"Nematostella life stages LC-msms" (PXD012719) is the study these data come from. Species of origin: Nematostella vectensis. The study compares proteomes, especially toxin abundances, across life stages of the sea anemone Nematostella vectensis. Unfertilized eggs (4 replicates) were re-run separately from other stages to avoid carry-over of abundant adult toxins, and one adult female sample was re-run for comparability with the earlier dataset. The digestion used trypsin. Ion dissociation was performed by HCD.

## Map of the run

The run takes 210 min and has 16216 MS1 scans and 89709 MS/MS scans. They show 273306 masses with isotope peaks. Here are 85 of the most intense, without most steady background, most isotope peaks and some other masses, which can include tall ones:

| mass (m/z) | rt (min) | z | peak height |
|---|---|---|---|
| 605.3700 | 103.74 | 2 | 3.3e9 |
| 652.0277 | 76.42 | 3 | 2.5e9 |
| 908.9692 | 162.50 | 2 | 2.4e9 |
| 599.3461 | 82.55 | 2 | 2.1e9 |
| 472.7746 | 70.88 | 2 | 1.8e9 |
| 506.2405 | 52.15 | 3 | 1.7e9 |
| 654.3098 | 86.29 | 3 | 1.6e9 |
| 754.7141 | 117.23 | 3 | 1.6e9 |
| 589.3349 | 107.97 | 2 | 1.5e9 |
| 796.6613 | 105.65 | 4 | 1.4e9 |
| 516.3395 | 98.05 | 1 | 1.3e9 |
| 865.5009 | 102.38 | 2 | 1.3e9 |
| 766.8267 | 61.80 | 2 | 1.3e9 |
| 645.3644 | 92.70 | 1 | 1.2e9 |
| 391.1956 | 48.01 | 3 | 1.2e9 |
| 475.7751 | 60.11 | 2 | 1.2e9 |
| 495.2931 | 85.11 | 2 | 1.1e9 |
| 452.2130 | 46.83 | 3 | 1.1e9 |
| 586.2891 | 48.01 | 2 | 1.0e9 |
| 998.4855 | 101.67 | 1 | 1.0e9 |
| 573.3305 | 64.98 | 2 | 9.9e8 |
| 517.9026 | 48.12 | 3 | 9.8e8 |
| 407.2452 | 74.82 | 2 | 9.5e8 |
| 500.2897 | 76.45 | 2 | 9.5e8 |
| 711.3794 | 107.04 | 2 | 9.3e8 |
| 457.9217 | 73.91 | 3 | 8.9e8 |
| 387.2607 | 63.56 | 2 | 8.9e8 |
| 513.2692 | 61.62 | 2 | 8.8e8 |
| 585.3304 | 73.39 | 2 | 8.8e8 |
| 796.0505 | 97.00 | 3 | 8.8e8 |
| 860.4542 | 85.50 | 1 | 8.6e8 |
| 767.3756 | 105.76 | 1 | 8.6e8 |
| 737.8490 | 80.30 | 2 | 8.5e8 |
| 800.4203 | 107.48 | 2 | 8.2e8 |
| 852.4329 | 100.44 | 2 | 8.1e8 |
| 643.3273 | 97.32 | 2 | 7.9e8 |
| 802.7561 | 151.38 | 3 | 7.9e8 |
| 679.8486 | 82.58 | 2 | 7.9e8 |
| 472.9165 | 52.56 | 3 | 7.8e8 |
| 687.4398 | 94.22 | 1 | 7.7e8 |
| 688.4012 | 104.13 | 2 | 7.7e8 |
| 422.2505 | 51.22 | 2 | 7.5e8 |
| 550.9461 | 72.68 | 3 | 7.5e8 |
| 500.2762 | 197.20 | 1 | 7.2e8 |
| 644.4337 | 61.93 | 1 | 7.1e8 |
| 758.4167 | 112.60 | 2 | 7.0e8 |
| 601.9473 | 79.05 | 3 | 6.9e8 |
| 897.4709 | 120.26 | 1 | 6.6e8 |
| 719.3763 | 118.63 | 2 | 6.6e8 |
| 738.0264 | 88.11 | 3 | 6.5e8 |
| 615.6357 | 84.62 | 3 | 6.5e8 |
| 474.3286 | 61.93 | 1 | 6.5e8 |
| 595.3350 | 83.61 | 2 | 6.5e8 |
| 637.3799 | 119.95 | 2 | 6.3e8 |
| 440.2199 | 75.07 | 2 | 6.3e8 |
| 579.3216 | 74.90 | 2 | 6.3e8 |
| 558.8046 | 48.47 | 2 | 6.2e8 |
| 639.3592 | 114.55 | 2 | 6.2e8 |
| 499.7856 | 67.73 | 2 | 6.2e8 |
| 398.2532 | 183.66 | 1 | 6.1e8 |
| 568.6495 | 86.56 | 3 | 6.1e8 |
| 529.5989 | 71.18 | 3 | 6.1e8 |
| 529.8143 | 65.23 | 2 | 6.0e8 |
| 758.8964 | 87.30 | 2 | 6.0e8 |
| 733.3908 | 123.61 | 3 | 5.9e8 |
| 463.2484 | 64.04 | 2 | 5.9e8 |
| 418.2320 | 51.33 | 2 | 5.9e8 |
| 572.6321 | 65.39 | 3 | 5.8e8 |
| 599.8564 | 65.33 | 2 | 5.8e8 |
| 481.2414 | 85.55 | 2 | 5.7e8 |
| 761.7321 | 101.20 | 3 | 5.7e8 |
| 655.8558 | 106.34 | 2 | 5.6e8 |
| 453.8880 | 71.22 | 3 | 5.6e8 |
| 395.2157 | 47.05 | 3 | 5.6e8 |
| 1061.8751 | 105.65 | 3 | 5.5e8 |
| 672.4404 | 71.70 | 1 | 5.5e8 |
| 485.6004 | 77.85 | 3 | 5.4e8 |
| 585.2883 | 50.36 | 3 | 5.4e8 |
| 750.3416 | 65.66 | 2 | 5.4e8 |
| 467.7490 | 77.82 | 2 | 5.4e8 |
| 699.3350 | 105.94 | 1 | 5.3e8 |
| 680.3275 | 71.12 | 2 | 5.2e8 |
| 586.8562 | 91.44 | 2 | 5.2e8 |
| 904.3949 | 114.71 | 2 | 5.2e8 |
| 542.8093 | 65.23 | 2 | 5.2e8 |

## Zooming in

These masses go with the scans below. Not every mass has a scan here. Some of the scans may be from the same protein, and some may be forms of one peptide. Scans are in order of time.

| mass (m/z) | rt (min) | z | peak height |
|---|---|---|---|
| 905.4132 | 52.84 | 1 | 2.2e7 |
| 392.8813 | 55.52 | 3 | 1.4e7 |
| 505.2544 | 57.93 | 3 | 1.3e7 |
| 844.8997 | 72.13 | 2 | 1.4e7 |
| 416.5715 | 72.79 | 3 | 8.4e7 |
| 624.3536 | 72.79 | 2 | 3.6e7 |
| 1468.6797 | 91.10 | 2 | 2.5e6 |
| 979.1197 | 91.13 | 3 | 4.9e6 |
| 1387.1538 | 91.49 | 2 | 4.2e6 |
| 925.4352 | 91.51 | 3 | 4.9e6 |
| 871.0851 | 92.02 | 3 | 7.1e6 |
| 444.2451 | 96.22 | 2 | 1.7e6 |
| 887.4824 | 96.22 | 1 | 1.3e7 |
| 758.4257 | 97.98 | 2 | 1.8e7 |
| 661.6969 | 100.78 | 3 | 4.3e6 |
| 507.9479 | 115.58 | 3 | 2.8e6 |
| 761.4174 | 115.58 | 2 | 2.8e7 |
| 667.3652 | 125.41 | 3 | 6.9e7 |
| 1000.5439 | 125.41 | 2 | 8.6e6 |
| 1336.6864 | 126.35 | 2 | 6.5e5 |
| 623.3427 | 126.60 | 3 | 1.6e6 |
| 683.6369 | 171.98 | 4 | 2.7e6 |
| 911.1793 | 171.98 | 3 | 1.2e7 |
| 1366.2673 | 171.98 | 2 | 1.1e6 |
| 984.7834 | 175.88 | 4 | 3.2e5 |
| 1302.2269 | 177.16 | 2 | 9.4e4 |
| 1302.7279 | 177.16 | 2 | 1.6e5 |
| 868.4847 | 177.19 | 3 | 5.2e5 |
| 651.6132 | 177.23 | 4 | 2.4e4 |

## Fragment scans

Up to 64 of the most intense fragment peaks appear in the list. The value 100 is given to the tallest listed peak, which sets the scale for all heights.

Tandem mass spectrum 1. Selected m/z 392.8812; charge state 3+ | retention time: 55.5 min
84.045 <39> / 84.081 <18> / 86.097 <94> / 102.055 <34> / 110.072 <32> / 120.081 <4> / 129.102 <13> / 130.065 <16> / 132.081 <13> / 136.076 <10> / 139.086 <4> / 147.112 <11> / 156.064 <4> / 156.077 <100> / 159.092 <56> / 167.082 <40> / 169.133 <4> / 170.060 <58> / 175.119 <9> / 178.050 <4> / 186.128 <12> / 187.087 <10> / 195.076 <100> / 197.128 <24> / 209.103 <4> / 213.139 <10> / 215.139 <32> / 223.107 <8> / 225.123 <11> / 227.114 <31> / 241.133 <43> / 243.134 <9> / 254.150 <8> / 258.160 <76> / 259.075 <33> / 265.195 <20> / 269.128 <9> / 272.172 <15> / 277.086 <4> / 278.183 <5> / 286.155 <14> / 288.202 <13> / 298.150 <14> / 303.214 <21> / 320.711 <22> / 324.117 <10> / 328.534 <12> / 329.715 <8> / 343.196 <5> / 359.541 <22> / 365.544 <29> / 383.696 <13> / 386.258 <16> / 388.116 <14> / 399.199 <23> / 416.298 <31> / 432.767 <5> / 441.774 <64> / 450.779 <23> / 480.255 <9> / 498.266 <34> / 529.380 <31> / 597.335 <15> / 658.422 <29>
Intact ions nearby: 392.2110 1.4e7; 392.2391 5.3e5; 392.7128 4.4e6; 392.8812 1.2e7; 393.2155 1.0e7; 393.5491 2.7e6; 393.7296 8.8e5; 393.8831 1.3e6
Peak assignments:
imm(E-H2O)	84.045
imm(K-NH3)	84.081
imm(L/I)	86.097
a1	102.055
y1-H2O	129.102
y1	147.112
b2-H2O	259.075
y4²⁺	265.195
b2	277.086
y2	303.214
y5-H2O²⁺	320.711
y5²⁺	329.715
y6²⁺	386.258
b3-H2O	388.116
y3	416.298
y7-H2O²⁺	441.774
y7²⁺	450.779
y4	529.380
y5	658.422
ID: EM[Oxidation]ELELIRK, very high, 99%

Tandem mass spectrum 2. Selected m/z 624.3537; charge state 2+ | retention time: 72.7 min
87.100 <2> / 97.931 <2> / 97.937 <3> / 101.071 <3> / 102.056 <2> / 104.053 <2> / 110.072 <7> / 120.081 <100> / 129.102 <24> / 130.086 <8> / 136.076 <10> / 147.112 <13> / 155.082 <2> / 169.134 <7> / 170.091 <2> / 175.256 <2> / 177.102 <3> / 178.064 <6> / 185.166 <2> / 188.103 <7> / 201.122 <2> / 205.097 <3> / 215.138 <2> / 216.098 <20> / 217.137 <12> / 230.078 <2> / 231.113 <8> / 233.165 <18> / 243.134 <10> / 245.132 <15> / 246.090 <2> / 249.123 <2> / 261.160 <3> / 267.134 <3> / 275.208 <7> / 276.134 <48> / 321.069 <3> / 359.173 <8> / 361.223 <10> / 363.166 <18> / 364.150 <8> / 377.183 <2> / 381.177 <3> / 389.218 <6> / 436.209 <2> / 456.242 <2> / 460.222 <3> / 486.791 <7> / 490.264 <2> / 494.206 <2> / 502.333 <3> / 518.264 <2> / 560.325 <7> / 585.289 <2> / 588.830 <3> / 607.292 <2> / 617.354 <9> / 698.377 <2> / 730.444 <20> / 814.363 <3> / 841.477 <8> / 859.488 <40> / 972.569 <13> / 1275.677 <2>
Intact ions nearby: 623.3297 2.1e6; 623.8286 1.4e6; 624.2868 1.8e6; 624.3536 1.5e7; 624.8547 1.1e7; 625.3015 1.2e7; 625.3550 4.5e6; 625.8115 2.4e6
Peak assignments:
a2	101.071
imm(E)	102.056
imm(F)	120.081
y1-H2O	129.102
y1-NH3	130.086
y1	147.112
int(GF-CO)	177.102
int(GF)	205.097
int(IE-CO)	215.138
int(DN)	230.078
int(FI-CO)	233.165
int(IE)	243.134
int(FI)	261.160
y2	275.208
b3	276.134
a4	361.223
b4	389.218
int(LDNL)	456.242
y8²⁺	486.791
a5	490.264
y4	502.333
b5	518.264
y9²⁺	560.325
y10²⁺	588.830
y5	617.354
y6	730.444
y7-H2O	841.477
y7	859.488
y8	972.569
ID: AGFIELDNLKK, very high, 99%

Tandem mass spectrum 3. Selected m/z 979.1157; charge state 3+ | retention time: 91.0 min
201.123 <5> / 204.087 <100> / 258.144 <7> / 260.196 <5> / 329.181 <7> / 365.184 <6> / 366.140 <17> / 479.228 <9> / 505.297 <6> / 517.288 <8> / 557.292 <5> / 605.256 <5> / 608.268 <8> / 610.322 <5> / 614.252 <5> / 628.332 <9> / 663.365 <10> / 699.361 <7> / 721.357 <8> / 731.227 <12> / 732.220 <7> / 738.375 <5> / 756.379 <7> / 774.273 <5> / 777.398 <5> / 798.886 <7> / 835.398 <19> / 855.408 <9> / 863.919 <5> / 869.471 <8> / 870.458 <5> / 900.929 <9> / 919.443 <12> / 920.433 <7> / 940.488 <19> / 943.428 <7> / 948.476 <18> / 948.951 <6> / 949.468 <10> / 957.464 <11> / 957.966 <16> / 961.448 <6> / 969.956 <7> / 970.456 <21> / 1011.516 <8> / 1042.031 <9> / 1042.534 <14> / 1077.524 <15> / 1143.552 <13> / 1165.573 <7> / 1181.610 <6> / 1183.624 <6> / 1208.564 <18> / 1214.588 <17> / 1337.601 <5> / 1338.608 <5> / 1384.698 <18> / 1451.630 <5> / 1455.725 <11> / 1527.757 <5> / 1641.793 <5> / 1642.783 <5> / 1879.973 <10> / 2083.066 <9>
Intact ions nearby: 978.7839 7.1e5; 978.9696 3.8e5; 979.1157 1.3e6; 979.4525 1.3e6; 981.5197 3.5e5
Peak assignments:
b2	201.123
HexNAc oxonium	204.087
b3	258.144
y2	260.196
int(SGLA)	329.181
HexHexNAc oxonium	366.140
y5	505.297
b6	557.292
b7-H2O	610.322
b7	628.332
y7	663.365
b8	699.361
b9-H2O	738.375
b9	756.379
y8	777.398
b10	869.471
y10	1011.516
Y1²⁺	1042.031
Y1²⁺ M+1	1042.534
Y2²⁺	1143.552
y12	1181.610
Y0	1879.973
Y1	2083.066
ID: LSGLADAAGLAYN[Glycan:HexNAc2Hex4]GTSGTLK as its M+1 isotope, high, 90%

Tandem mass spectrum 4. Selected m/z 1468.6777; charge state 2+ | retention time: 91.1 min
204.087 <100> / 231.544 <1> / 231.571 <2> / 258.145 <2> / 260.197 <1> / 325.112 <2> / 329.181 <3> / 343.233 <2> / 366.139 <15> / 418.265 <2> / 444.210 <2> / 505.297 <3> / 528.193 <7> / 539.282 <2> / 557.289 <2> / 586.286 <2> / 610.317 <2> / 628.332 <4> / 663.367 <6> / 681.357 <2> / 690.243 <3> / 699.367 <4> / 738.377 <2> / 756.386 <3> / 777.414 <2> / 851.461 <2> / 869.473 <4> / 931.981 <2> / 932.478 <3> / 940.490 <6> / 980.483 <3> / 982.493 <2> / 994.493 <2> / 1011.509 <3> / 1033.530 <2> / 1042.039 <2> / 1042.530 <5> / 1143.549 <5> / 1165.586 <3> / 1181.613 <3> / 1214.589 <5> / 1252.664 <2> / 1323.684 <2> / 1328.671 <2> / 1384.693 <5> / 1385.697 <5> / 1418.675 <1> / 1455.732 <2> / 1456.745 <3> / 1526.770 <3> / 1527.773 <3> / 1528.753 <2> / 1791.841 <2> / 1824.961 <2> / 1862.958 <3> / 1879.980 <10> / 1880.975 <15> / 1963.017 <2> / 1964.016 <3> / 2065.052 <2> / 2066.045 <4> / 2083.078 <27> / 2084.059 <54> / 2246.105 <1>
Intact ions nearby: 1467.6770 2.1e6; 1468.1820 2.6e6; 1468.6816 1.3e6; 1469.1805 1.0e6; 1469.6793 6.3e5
Peak assignments:
HexNAc oxonium	204.087
b3	258.145
y2	260.197
int(SGLA)	329.181
y3-H2O	343.233
HexHexNAc oxonium	366.139
y4	418.265
y5	505.297
Hex2HexNAc oxonium	528.193
b6-H2O	539.282
b6	557.289
b7-H2O	610.317
b7	628.332
y7	663.367
b8-H2O	681.357
b8	699.367
b9-H2O	738.377
b9	756.386
y8	777.414
b10-H2O	851.461
b10	869.473
y10-NH3	994.493
y10	1011.509
Y1²⁺	1042.039
y12	1181.613
y13	1252.664
y14	1323.684
Y0	1879.980
Y0 M+1	1880.975
Y1	2083.078
ID: LSGLADAAGLAYN[Glycan:HexNAc2Hex4]GTSGTLK as its M+2 isotope, high, 90%

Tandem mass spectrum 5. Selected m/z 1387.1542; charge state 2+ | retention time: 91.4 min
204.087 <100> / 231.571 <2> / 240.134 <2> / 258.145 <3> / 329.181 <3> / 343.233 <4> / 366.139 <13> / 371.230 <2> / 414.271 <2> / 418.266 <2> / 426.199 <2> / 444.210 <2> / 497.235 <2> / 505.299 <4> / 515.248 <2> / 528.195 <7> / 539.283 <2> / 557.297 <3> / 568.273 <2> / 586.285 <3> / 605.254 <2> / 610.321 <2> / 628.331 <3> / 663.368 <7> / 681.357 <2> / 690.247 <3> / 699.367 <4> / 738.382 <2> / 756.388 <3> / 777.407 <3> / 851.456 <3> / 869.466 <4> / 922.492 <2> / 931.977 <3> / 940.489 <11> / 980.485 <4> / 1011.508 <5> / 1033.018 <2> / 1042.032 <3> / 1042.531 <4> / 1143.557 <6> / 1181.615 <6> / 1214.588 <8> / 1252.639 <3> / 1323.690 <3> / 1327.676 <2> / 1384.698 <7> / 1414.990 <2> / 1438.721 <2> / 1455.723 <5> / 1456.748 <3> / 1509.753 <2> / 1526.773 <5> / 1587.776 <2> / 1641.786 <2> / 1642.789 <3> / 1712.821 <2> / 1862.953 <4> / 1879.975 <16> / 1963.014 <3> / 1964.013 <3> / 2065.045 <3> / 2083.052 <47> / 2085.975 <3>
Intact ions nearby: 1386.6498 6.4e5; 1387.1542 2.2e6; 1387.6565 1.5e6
Peak assignments:
HexNAc oxonium	204.087
b3-H2O	240.134
b3	258.145
int(SGLA)	329.181
y3-H2O	343.233
HexHexNAc oxonium	366.139
b4	371.230
y4	418.266
y5	505.299
Hex2HexNAc oxonium	528.195
b6-H2O	539.283
b6	557.297
b7-H2O	610.321
b7	628.331
y7	663.368
b8-H2O	681.357
b8	699.367
b9-H2O	738.382
b9	756.388
y8	777.407
b10-H2O	851.456
b10	869.466
b11-H2O	922.492
y10	1011.508
Y1²⁺	1042.032
Y1²⁺ M+1	1042.531
y12	1181.615
y14	1323.690
y15	1438.721
y16	1509.753
Y0	1879.975
Y1	2083.052
ID: LSGLADAAGLAYN[Glycan:HexNAc2Hex3]GTSGTLK as its M+1 isotope, high, 90%

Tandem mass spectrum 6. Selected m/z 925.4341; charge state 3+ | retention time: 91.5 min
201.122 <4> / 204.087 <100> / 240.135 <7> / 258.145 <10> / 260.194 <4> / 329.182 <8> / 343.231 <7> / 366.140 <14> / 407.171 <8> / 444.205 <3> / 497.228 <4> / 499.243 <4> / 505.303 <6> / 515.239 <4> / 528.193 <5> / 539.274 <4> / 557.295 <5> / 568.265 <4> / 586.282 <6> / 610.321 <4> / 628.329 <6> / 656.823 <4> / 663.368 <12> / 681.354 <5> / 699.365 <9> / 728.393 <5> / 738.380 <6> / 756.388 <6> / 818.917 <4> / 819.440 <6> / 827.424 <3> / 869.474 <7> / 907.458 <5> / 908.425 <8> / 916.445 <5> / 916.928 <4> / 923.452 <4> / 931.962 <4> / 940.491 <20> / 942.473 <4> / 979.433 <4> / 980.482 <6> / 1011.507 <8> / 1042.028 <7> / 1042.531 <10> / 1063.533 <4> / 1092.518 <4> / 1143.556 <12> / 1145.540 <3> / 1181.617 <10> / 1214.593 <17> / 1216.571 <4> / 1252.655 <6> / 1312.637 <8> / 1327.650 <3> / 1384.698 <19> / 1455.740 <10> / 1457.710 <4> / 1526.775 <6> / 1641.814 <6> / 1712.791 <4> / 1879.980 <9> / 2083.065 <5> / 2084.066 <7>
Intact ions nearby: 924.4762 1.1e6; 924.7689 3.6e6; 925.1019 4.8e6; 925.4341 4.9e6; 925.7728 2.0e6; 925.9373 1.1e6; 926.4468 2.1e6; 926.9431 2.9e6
Peak assignments:
b2	201.122
HexNAc oxonium	204.087
b3-H2O	240.135
b3	258.145
y2	260.194
int(SGLA)	329.182
y3-H2O	343.231
HexHexNAc oxonium	366.140
y5	505.303
Hex2HexNAc oxonium	528.193
b6-H2O	539.274
b6	557.295
b7-H2O	610.321
b7	628.329
y7	663.368
b8-H2O	681.354
b8	699.365
a9	728.393
b9-H2O	738.380
b9	756.388
b10	869.474
y9-NH3	923.452
y10	1011.507
Y1²⁺	1042.028
Y1²⁺ M+1	1042.531
Y2²⁺	1143.556
y12	1181.617
y13	1252.655
Y0	1879.980
Y1	2083.065
Y1 M+1	2084.066
ID: LSGLADAAGLAYN[Glycan:HexNAc2Hex3]GTSGTLK as its M+2 isotope, high, 90%

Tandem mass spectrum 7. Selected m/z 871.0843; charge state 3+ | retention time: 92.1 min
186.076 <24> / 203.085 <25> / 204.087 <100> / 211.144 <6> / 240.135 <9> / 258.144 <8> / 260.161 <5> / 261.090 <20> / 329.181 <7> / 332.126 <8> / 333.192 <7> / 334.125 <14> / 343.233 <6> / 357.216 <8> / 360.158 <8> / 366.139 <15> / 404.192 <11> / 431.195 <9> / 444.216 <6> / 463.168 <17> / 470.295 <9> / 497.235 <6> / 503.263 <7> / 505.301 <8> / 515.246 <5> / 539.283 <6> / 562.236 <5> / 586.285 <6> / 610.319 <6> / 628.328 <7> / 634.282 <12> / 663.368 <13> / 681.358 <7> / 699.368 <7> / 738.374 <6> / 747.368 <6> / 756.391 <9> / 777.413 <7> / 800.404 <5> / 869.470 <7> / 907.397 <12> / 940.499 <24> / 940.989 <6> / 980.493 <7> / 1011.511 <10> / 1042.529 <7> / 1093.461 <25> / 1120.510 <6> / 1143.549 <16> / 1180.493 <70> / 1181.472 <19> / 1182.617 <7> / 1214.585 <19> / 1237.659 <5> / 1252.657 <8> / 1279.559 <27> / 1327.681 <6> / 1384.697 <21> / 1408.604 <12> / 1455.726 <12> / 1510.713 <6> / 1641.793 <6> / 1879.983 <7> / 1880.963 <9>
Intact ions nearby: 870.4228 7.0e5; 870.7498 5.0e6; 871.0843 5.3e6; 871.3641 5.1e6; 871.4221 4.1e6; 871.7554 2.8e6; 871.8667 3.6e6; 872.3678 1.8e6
Peak assignments: none
ID: none found

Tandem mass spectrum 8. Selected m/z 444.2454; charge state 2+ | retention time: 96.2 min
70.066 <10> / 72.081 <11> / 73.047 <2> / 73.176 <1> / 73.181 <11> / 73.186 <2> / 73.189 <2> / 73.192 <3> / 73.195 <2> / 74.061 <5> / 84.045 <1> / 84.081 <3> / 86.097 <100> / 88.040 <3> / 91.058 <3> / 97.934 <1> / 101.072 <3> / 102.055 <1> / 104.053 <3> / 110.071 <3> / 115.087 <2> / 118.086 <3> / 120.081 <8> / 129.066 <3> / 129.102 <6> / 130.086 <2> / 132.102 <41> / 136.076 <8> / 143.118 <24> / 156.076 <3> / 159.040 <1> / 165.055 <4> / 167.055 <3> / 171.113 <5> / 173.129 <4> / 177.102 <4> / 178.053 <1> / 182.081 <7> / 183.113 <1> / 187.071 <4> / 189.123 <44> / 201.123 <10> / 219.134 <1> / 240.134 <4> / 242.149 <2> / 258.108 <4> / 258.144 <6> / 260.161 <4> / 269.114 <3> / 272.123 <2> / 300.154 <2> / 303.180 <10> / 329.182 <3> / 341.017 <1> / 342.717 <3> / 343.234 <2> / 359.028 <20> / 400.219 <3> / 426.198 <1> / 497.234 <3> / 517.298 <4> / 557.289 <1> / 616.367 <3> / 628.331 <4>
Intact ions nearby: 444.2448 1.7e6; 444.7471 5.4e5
Peak assignments:
imm(L/I)	86.097
imm(D)	88.040
int(AG-CO)	101.072
int(AG)	129.066
y1	132.102
y2-H2O	171.113
a2	173.129
b2-H2O	183.113
int(AD)	187.071
y2	189.123
b2	201.123
b3-H2O	240.134
y3-H2O	242.149
int(ADA)	258.108
b3	258.144
y3	260.161
int(LAD)	300.154
int(SGLA)	329.182
b6	557.289
b7	628.331
ID: LSGLADAAGL, very high, 99%

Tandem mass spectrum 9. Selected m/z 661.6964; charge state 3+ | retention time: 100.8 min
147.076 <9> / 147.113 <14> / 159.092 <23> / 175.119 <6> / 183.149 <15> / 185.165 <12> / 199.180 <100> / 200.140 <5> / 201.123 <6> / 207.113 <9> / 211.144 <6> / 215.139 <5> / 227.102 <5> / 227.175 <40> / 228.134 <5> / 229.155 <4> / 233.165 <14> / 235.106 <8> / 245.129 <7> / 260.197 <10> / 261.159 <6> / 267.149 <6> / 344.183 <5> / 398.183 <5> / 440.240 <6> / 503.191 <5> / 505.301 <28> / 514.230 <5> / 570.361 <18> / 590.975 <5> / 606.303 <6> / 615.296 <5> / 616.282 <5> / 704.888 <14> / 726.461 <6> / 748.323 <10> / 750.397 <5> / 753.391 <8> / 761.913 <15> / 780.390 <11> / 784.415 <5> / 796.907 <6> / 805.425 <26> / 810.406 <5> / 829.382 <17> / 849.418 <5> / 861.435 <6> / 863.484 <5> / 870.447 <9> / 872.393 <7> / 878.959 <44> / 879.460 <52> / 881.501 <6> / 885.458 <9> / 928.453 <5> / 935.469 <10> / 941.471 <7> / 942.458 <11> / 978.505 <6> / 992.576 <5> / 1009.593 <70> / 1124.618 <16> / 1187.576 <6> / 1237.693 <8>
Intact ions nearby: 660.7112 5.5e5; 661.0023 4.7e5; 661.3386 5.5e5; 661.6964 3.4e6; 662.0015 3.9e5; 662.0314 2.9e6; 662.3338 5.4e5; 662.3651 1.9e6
Peak assignments:
y1	147.113
imm(W)	159.092
a2	199.180
int(NL-CO)	200.140
int(FS-CO)	207.113
b2	227.175
int(NL)	228.134
int(IF-CO)	233.165
int(FS)	235.106
y2	260.197
int(IF)	261.159
int(PWR)	440.240
y9²⁺	505.301
y6	570.361
y13²⁺	704.888
y7	726.461
y14-NH3²⁺	753.391
y14²⁺	761.913
y15-NH3²⁺	796.907
y15²⁺	805.425
y16-NH3²⁺	870.447
y16²⁺	878.959
y16²⁺ M+1	879.460
y9-NH3	992.576
y9	1009.593
y10	1124.618
y11	1237.693
ID: IIFSNGNLDPWRPGGVLK, very high, 99%

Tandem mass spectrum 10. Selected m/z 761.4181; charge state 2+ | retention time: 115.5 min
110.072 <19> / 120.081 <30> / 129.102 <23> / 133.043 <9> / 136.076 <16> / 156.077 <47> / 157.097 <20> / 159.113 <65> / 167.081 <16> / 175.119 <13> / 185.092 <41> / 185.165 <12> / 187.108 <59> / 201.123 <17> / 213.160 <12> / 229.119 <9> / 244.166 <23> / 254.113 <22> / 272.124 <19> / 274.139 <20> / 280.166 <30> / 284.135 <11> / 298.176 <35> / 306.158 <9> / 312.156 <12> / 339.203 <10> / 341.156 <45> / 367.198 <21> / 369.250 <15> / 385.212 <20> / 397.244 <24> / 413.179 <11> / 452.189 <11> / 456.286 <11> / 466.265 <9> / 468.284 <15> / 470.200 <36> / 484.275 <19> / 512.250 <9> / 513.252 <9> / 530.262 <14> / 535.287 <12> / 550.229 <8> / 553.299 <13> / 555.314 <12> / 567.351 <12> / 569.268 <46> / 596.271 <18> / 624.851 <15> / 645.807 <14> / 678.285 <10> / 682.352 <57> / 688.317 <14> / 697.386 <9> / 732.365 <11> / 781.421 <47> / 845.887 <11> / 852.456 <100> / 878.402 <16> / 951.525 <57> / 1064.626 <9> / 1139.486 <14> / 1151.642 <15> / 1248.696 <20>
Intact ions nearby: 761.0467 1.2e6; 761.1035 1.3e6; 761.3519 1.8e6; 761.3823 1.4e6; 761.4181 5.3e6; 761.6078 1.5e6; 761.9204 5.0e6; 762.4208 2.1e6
Peak assignments:
imm(H)	110.072
y1	156.077
int(SP-CO)	157.097
a2	159.113
int(SP-H2O)	167.081
int(SP)	185.092
int(LV-CO)	185.165
b2	187.108
int(SL)	201.123
int(LV)	213.160
int(VE)	229.119
int(SPS-H2O)	254.113
int(SPS)	272.124
b3	274.139
int(PSL-H2O)	280.166
y3	284.135
int(PSL)	298.176
y4	341.156
int(PSLV)	397.244
y5-H2O	452.189
int(PSLVA)	468.284
y5	470.200
b6-H2O	553.299
int(PSLVAV)	567.351
y6	569.268
y13²⁺	624.851
y7	682.352
y8	781.421
y9	852.456
y10	951.525
y12	1151.642
y13	1248.696
ID: SVSPSLVAVLVEGGAH, very high, 99%

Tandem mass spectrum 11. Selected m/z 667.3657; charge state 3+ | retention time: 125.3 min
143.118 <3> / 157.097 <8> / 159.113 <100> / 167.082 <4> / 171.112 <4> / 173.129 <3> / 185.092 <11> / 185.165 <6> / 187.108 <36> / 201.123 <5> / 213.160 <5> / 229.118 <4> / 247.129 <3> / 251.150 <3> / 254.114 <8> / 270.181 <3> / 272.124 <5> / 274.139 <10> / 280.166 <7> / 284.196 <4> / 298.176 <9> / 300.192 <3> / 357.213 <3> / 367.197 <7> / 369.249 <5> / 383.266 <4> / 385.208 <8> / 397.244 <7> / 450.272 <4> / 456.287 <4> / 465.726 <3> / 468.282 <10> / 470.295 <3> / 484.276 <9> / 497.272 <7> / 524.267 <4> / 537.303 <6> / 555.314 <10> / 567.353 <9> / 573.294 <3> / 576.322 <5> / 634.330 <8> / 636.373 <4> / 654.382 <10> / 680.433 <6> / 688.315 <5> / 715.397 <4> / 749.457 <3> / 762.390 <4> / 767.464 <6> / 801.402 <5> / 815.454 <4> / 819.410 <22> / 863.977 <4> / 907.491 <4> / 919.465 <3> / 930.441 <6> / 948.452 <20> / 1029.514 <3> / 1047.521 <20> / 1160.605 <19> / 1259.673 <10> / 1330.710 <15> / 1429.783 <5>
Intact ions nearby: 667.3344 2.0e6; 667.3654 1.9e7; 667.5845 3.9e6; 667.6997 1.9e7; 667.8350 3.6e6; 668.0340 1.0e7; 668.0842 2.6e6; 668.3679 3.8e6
Relative to scan 10, this peptide measures about 478.25 Da heavier. Shared peaks include that scan's b2 and b3. Shifted by that mass: that scan's y1 to 634.330 (y5 here), y3 to 762.390 (y7 here), y4 to 819.410 (y8 here), y5 to 948.452 (y9 here), y6 to 1047.521 (y10 here).
Peak assignments:
int(VA-CO)	143.118
int(SP-CO)	157.097
a2	159.113
int(SP-H2O)	167.082
int(VA)	171.112
int(SL-CO)	173.129
int(SP)	185.092
int(LV-CO)	185.165
b2	187.108
int(SL)	201.123
int(LV)	213.160
y2-H2O	229.118
y2	247.129
int(HL)	251.150
int(SPS-H2O)	254.114
int(VAV)	270.181
int(SPS)	272.124
b3	274.139
int(PSL-H2O)	280.166
int(LVA)	284.196
int(PSL)	298.176
int(SLV)	300.192
int(LVAV)	383.266
int(SPSL)	385.208
int(PSLV)	397.244
y9-H2O²⁺	465.726
int(PSLVA)	468.282
y4	497.272
y10²⁺	524.267
int(PSLVAV)	567.353
y17³⁺	576.322
y5	634.330
y14²⁺	715.397
y7	762.390
y8-H2O	801.402
y16²⁺	815.454
y8	819.410
y17²⁺	863.977
y18²⁺	907.491
y9-H2O	930.441
y9	948.452
y10-H2O	1029.514
y10	1047.521
y11	1160.605
y12	1259.673
y13	1330.710
y14	1429.783
ID: SVSPSLVAVLVEGGAHHLDL, very high, 99%

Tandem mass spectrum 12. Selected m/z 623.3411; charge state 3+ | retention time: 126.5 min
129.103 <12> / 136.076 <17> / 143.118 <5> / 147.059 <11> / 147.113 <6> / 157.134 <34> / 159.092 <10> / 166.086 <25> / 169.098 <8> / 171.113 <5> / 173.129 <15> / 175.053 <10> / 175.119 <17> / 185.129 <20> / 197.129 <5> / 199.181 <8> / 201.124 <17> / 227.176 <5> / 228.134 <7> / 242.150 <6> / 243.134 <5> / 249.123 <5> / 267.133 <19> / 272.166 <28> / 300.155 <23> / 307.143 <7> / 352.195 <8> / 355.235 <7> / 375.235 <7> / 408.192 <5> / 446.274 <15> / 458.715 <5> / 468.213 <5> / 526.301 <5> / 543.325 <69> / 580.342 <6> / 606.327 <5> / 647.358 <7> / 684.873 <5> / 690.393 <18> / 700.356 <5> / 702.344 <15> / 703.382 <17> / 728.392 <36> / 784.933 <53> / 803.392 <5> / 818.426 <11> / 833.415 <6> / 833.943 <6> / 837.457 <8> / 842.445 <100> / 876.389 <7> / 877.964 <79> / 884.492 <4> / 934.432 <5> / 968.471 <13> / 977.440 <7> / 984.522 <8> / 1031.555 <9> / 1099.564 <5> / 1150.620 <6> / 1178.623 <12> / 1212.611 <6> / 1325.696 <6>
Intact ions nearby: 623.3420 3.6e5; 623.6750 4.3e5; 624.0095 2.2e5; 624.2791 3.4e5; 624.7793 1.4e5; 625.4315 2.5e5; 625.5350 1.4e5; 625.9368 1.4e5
Peak assignments:
int(AV-CO)	143.118
a2	157.134
int(PA)	169.098
int(AV)	171.113
int(LS-CO)	173.129
y1	175.119
b2	185.129
int(LS)	201.124
y5²⁺	272.166
b3	300.155
y3	375.235
y4	446.274
y5-NH3	526.301
y5	543.325
y11²⁺	684.873
y6	690.393
y12²⁺	728.392
y13²⁺	784.933
y14-NH3²⁺	833.943
y7	837.457
y14²⁺	842.445
y15²⁺	877.964
b8	884.492
y8	984.522
b9	1031.555
y9	1099.564
a10	1150.620
b10	1178.623
b11	1325.696
ID: IADLSIRDFFFPAVTR, very high, 99%

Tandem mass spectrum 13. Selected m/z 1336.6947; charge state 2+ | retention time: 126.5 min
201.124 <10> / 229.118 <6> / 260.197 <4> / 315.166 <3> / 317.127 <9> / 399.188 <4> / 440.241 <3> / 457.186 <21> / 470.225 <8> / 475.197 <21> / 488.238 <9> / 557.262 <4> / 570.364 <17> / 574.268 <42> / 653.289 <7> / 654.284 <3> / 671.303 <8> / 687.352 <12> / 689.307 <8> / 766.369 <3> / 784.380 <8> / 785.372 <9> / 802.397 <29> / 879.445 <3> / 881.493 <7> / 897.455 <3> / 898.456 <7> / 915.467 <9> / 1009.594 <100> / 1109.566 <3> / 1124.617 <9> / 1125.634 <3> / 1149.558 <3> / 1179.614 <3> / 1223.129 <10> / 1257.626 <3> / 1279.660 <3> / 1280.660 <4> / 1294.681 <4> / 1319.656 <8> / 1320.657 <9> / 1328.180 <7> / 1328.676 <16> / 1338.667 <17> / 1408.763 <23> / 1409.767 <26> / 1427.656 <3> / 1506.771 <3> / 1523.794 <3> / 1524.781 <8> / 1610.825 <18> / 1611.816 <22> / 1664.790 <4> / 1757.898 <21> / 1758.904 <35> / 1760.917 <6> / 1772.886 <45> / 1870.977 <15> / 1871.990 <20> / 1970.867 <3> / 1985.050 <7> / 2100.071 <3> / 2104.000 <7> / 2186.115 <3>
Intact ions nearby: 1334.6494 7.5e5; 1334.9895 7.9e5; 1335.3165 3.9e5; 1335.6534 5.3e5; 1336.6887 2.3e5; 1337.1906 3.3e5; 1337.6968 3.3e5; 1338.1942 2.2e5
Relative to scan 9, the neutral mass is about 689.31 Da heavier. The peaks in common include that scan's y2, y6, y9 and y10.
Peak assignments:
a2	201.124
b2	229.118
y2	260.197
int(SNI)	315.166
b4-H2O	399.188
int(PWR)	440.241
b5-H2O	470.225
b5	488.238
b6-H2O	557.262
y6	570.364
b7-H2O	671.303
b7	689.307
b8-H2O	784.380
b8-NH3	785.372
b8	802.397
y16²⁺	879.445
b9-H2O	897.455
b9-NH3	898.456
b9	915.467
y9	1009.594
y10	1124.617
b11	1149.558
parent-NH3²⁺	1328.180
parent-NH3²⁺ M+1	1328.676
y13	1408.763
y13 M+1	1409.767
y14-NH3	1506.771
y14	1523.794
y15	1610.825
y15 M+1	1611.816
y16	1757.898
y16 M+1	1758.904
y17	1870.977
y17 M+1	1871.990
ID: DISTASNIIFSN[Deamidated]GNLDPWRPGGVLK, high, 90%; or DISTASNIIFSNGN[Deamidated]LDPWRPGGVLK, very low, 5%
The peaks do not settle the modification site.

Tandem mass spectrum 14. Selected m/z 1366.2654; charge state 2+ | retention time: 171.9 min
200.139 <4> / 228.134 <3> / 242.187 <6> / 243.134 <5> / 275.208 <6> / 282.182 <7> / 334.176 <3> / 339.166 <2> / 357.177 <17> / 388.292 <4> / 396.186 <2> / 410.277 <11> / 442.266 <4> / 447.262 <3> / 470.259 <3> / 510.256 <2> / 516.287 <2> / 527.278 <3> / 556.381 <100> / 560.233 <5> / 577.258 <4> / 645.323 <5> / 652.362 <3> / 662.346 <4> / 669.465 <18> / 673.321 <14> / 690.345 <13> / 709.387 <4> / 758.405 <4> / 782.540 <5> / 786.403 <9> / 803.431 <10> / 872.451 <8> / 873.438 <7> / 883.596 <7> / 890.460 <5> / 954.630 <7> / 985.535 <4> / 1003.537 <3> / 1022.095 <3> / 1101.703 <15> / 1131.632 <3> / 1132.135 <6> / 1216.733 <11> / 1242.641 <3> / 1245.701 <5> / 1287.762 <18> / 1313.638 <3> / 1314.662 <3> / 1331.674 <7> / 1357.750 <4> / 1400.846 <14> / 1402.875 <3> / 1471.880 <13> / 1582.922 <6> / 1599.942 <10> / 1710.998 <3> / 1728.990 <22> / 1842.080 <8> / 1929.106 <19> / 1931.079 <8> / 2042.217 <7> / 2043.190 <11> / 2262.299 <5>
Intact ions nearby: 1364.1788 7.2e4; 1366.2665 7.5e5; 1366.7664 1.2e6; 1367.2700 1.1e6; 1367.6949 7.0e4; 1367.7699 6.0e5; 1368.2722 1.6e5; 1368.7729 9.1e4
Peak assignments:
int(NI-CO)	200.139
int(NI)	228.134
int(LK)	242.187
b2	243.134
y2	275.208
int(IPA)	282.182
int(IGY)	334.176
b3-H2O	339.166
b3	357.177
y3	388.292
int(PALK)	410.277
a4	442.266
int(IGYL)	447.262
b4	470.259
b5-NH3	510.256
b5	527.278
y5	556.381
a6	662.346
y6	669.465
b6-NH3	673.321
b6	690.345
y7	782.540
b7-NH3	786.403
b7	803.431
b8-H2O	872.451
b8-NH3	873.438
y8	883.596
b8	890.460
y9	954.630
b9-H2O	985.535
b9	1003.537
y10	1101.703
y21²⁺	1131.632
y21²⁺ M+1	1132.135
y11	1216.733
b11-H2O	1242.641
y12	1287.762
b12-NH3	1314.662
b12	1331.674
parent-NH3²⁺	1357.750
y13	1400.846
y14	1471.880
y15-NH3	1582.922
y15	1599.942
y16-H2O	1710.998
y16	1728.990
y17	1842.080
y18	1929.106
y19	2042.217
y21	2262.299
ID: IENIGYLSIEQALADFATLIPALKK, very high, 99%

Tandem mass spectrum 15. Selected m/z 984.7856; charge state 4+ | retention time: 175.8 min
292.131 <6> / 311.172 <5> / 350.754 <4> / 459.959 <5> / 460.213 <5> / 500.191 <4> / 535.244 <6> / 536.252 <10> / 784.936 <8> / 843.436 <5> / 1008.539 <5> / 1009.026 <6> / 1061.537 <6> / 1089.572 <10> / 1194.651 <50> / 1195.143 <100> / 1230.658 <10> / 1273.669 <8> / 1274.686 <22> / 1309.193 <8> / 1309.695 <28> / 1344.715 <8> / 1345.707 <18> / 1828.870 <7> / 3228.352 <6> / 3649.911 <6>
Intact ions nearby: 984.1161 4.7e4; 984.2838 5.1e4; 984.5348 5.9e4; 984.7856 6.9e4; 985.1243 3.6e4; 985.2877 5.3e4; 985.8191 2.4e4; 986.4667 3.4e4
Peak assignments:
int(PNV)	311.172
y13²⁺	784.936
y18²⁺	1089.572
y20²⁺	1194.651
y20²⁺ M+1	1195.143
b23-H2O²⁺	1230.658
y22²⁺	1273.669
b24-NH3²⁺	1274.686
y23²⁺	1309.193
y23²⁺ M+1	1309.695
y24²⁺	1344.715
ID: FKYPNVIQAALAASAPIYFIADLSIRDFFFPAVTR as its M+3 isotope, low, 55%

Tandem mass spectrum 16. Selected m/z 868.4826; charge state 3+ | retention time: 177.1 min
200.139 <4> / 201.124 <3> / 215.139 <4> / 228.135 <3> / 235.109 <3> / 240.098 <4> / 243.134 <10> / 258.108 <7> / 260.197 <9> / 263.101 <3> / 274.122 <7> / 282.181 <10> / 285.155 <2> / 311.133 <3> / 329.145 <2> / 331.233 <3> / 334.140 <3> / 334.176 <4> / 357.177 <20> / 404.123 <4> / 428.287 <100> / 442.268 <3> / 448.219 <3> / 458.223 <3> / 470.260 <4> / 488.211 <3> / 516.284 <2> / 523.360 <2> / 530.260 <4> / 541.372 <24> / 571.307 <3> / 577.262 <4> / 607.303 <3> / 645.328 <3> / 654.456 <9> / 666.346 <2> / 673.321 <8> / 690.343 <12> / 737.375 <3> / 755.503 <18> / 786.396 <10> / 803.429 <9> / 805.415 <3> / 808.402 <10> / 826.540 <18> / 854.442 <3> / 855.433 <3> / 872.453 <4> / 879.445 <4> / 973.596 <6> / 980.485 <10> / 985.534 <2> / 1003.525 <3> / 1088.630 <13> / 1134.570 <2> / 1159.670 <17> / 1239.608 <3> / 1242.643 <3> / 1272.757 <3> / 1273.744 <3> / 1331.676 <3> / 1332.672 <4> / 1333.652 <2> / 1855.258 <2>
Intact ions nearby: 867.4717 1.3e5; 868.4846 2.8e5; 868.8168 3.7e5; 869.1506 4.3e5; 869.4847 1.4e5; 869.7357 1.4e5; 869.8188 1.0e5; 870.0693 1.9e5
Relative to scan 14, the neutral mass is about 128.09 Da lighter. The peaks in common include that scan's b2, b3, b4, b6, b7 and b12. Moved by the same mass: that scan's y3 to 260.197 (y2 here), y5 to 428.287 (y4 here), y6 to 541.372 (y5 here), y7 to 654.456 (y6 here), y8 to 755.503 (y7 here).
Peak assignments:
int(NI-CO)	200.139
int(LS)	201.124
a2	215.139
int(NI)	228.135
int(DF-CO)	235.109
int(EQ-H2O)	240.098
b2	243.134
int(EQ)	258.108
y2	260.197
int(DF)	263.101
int(IPA)	282.181
int(NIG)	285.155
int(EQA-H2O)	311.133
int(EQA)	329.145
y3	331.233
int(ADF)	334.140
int(IGY)	334.176
b3	357.177
y4	428.287
a4	442.268
int(NIGY)	448.219
int(SIEQ)	458.223
b4	470.260
y5	541.372
y6	654.456
b6-NH3	673.321
b6	690.343
y7	755.503
b7-NH3	786.396
b7	803.429
y8	826.540
b8-H2O	872.453
b9-H2O	985.534
y10	1088.630
y11	1159.670
b11-H2O	1242.643
y12	1272.757
b12	1331.676
b12 M+1	1332.672
ID: IENIGYLSIEQALADFATLIPALK, very high, 99%

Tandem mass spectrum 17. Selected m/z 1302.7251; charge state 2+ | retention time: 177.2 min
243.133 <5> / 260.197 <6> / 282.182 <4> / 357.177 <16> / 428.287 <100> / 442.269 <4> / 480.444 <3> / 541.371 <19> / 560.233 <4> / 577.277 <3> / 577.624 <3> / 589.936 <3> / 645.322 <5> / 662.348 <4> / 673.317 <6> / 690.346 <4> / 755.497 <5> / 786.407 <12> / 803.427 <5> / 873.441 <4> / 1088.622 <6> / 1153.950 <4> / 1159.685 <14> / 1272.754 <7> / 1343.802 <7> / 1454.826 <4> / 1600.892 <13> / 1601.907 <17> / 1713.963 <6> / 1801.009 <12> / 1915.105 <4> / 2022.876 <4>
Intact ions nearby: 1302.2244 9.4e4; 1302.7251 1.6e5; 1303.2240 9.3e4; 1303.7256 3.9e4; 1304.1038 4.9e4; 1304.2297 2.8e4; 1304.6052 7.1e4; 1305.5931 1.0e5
Peak assignments:
b2	243.133
y2	260.197
int(IPA)	282.182
b3	357.177
y4	428.287
y5	541.371
a6	662.348
b6-NH3	673.317
b6	690.346
y7	755.497
b7-NH3	786.407
b7	803.427
b8-NH3	873.441
y10	1088.622
y12	1272.754
y13	1343.802
y14-NH3	1454.826
y15	1600.892
y15 M+1	1601.907
y16	1713.963
y17	1801.009
ID: IENIGYLSIEQALADFATLIPALK as its M+1 isotope, very high, 99%

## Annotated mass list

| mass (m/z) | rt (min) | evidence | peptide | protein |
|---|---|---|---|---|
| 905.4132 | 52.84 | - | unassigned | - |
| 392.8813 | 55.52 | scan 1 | EM[Oxidation]ELELIRK | Dipeptidyl peptidase 2 (A7RK54) |
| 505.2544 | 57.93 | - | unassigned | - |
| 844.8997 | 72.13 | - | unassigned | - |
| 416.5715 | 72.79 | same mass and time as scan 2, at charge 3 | AGFIELDNLKK | Dipeptidyl peptidase 2 (A7RK54) |
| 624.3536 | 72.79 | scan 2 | AGFIELDNLKK | Dipeptidyl peptidase 2 (A7RK54) |
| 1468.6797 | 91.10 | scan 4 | LSGLADAAGLAYN[Glycan:HexNAc2Hex4]GTSGTLK as its M+2 isotope | Dipeptidyl peptidase 2 (A7RK54) |
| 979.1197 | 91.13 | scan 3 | LSGLADAAGLAYN[Glycan:HexNAc2Hex4]GTSGTLK as its M+1 isotope | Dipeptidyl peptidase 2 (A7RK54) |
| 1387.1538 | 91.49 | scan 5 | LSGLADAAGLAYN[Glycan:HexNAc2Hex3]GTSGTLK as its M+1 isotope | Dipeptidyl peptidase 2 (A7RK54) |
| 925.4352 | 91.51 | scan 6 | LSGLADAAGLAYN[Glycan:HexNAc2Hex3]GTSGTLK as its M+2 isotope | Dipeptidyl peptidase 2 (A7RK54) |
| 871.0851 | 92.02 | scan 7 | unassigned | - |
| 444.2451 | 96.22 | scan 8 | LSGLADAAGL | Dipeptidyl peptidase 2 (A7RK54) |
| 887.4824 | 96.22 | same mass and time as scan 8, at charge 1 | LSGLADAAGL | Dipeptidyl peptidase 2 (A7RK54) |
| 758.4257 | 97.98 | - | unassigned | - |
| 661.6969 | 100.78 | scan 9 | IIFSNGNLDPWRPGGVLK | Dipeptidyl peptidase 2 (A7RK54) |
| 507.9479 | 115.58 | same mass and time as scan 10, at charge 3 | SVSPSLVAVLVEGGAH | Dipeptidyl peptidase 2 (A7RK54) |
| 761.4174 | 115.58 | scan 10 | SVSPSLVAVLVEGGAH | Dipeptidyl peptidase 2 (A7RK54) |
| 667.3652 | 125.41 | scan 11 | SVSPSLVAVLVEGGAHHLDL | Dipeptidyl peptidase 2 (A7RK54) |
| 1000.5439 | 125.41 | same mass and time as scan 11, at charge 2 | SVSPSLVAVLVEGGAHHLDL | Dipeptidyl peptidase 2 (A7RK54) |
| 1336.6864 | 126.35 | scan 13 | DISTASNIIFSN[Deamidated]GNLDPWRPGGVLK (site uncertain) | Dipeptidyl peptidase 2 (A7RK54) |
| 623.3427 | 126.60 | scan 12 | IADLSIRDFFFPAVTR | Dipeptidyl peptidase 2 (A7RK54) |
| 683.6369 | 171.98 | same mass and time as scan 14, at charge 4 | IENIGYLSIEQALADFATLIPALKK | Dipeptidyl peptidase 2 (A7RK54) |
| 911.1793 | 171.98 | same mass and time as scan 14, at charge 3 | IENIGYLSIEQALADFATLIPALKK | Dipeptidyl peptidase 2 (A7RK54) |
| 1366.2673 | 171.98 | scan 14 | IENIGYLSIEQALADFATLIPALKK | Dipeptidyl peptidase 2 (A7RK54) |
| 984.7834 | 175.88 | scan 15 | FKYPNVIQAALAASAPIYFIADLSIRDFFFPAVTR as its M+3 isotope (uncertain) | Dipeptidyl peptidase 2 (A7RK54), if the peptide is right |
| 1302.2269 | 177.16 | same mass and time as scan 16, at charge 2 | IENIGYLSIEQALADFATLIPALK | Dipeptidyl peptidase 2 (A7RK54) |
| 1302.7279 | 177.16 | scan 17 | IENIGYLSIEQALADFATLIPALK as its M+1 isotope | Dipeptidyl peptidase 2 (A7RK54) |
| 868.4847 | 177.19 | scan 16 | IENIGYLSIEQALADFATLIPALK | Dipeptidyl peptidase 2 (A7RK54) |
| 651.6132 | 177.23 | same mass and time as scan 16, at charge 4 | IENIGYLSIEQALADFATLIPALK | Dipeptidyl peptidase 2 (A7RK54) |

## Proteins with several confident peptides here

- Scans 1, 2, 3, 4, 5, 6, 8, 9, 10, 11, 12, 13, 14, 16 and 17: 11 peptides of Dipeptidyl peptidase 2 (NEMVEDRAFT_v1g84126, A7RK54). These scans cover residues 92-116, 161-176, 191-201, 274-293, 375-419 and 435-443 of its 446 residues. Scan 15 may belong here too.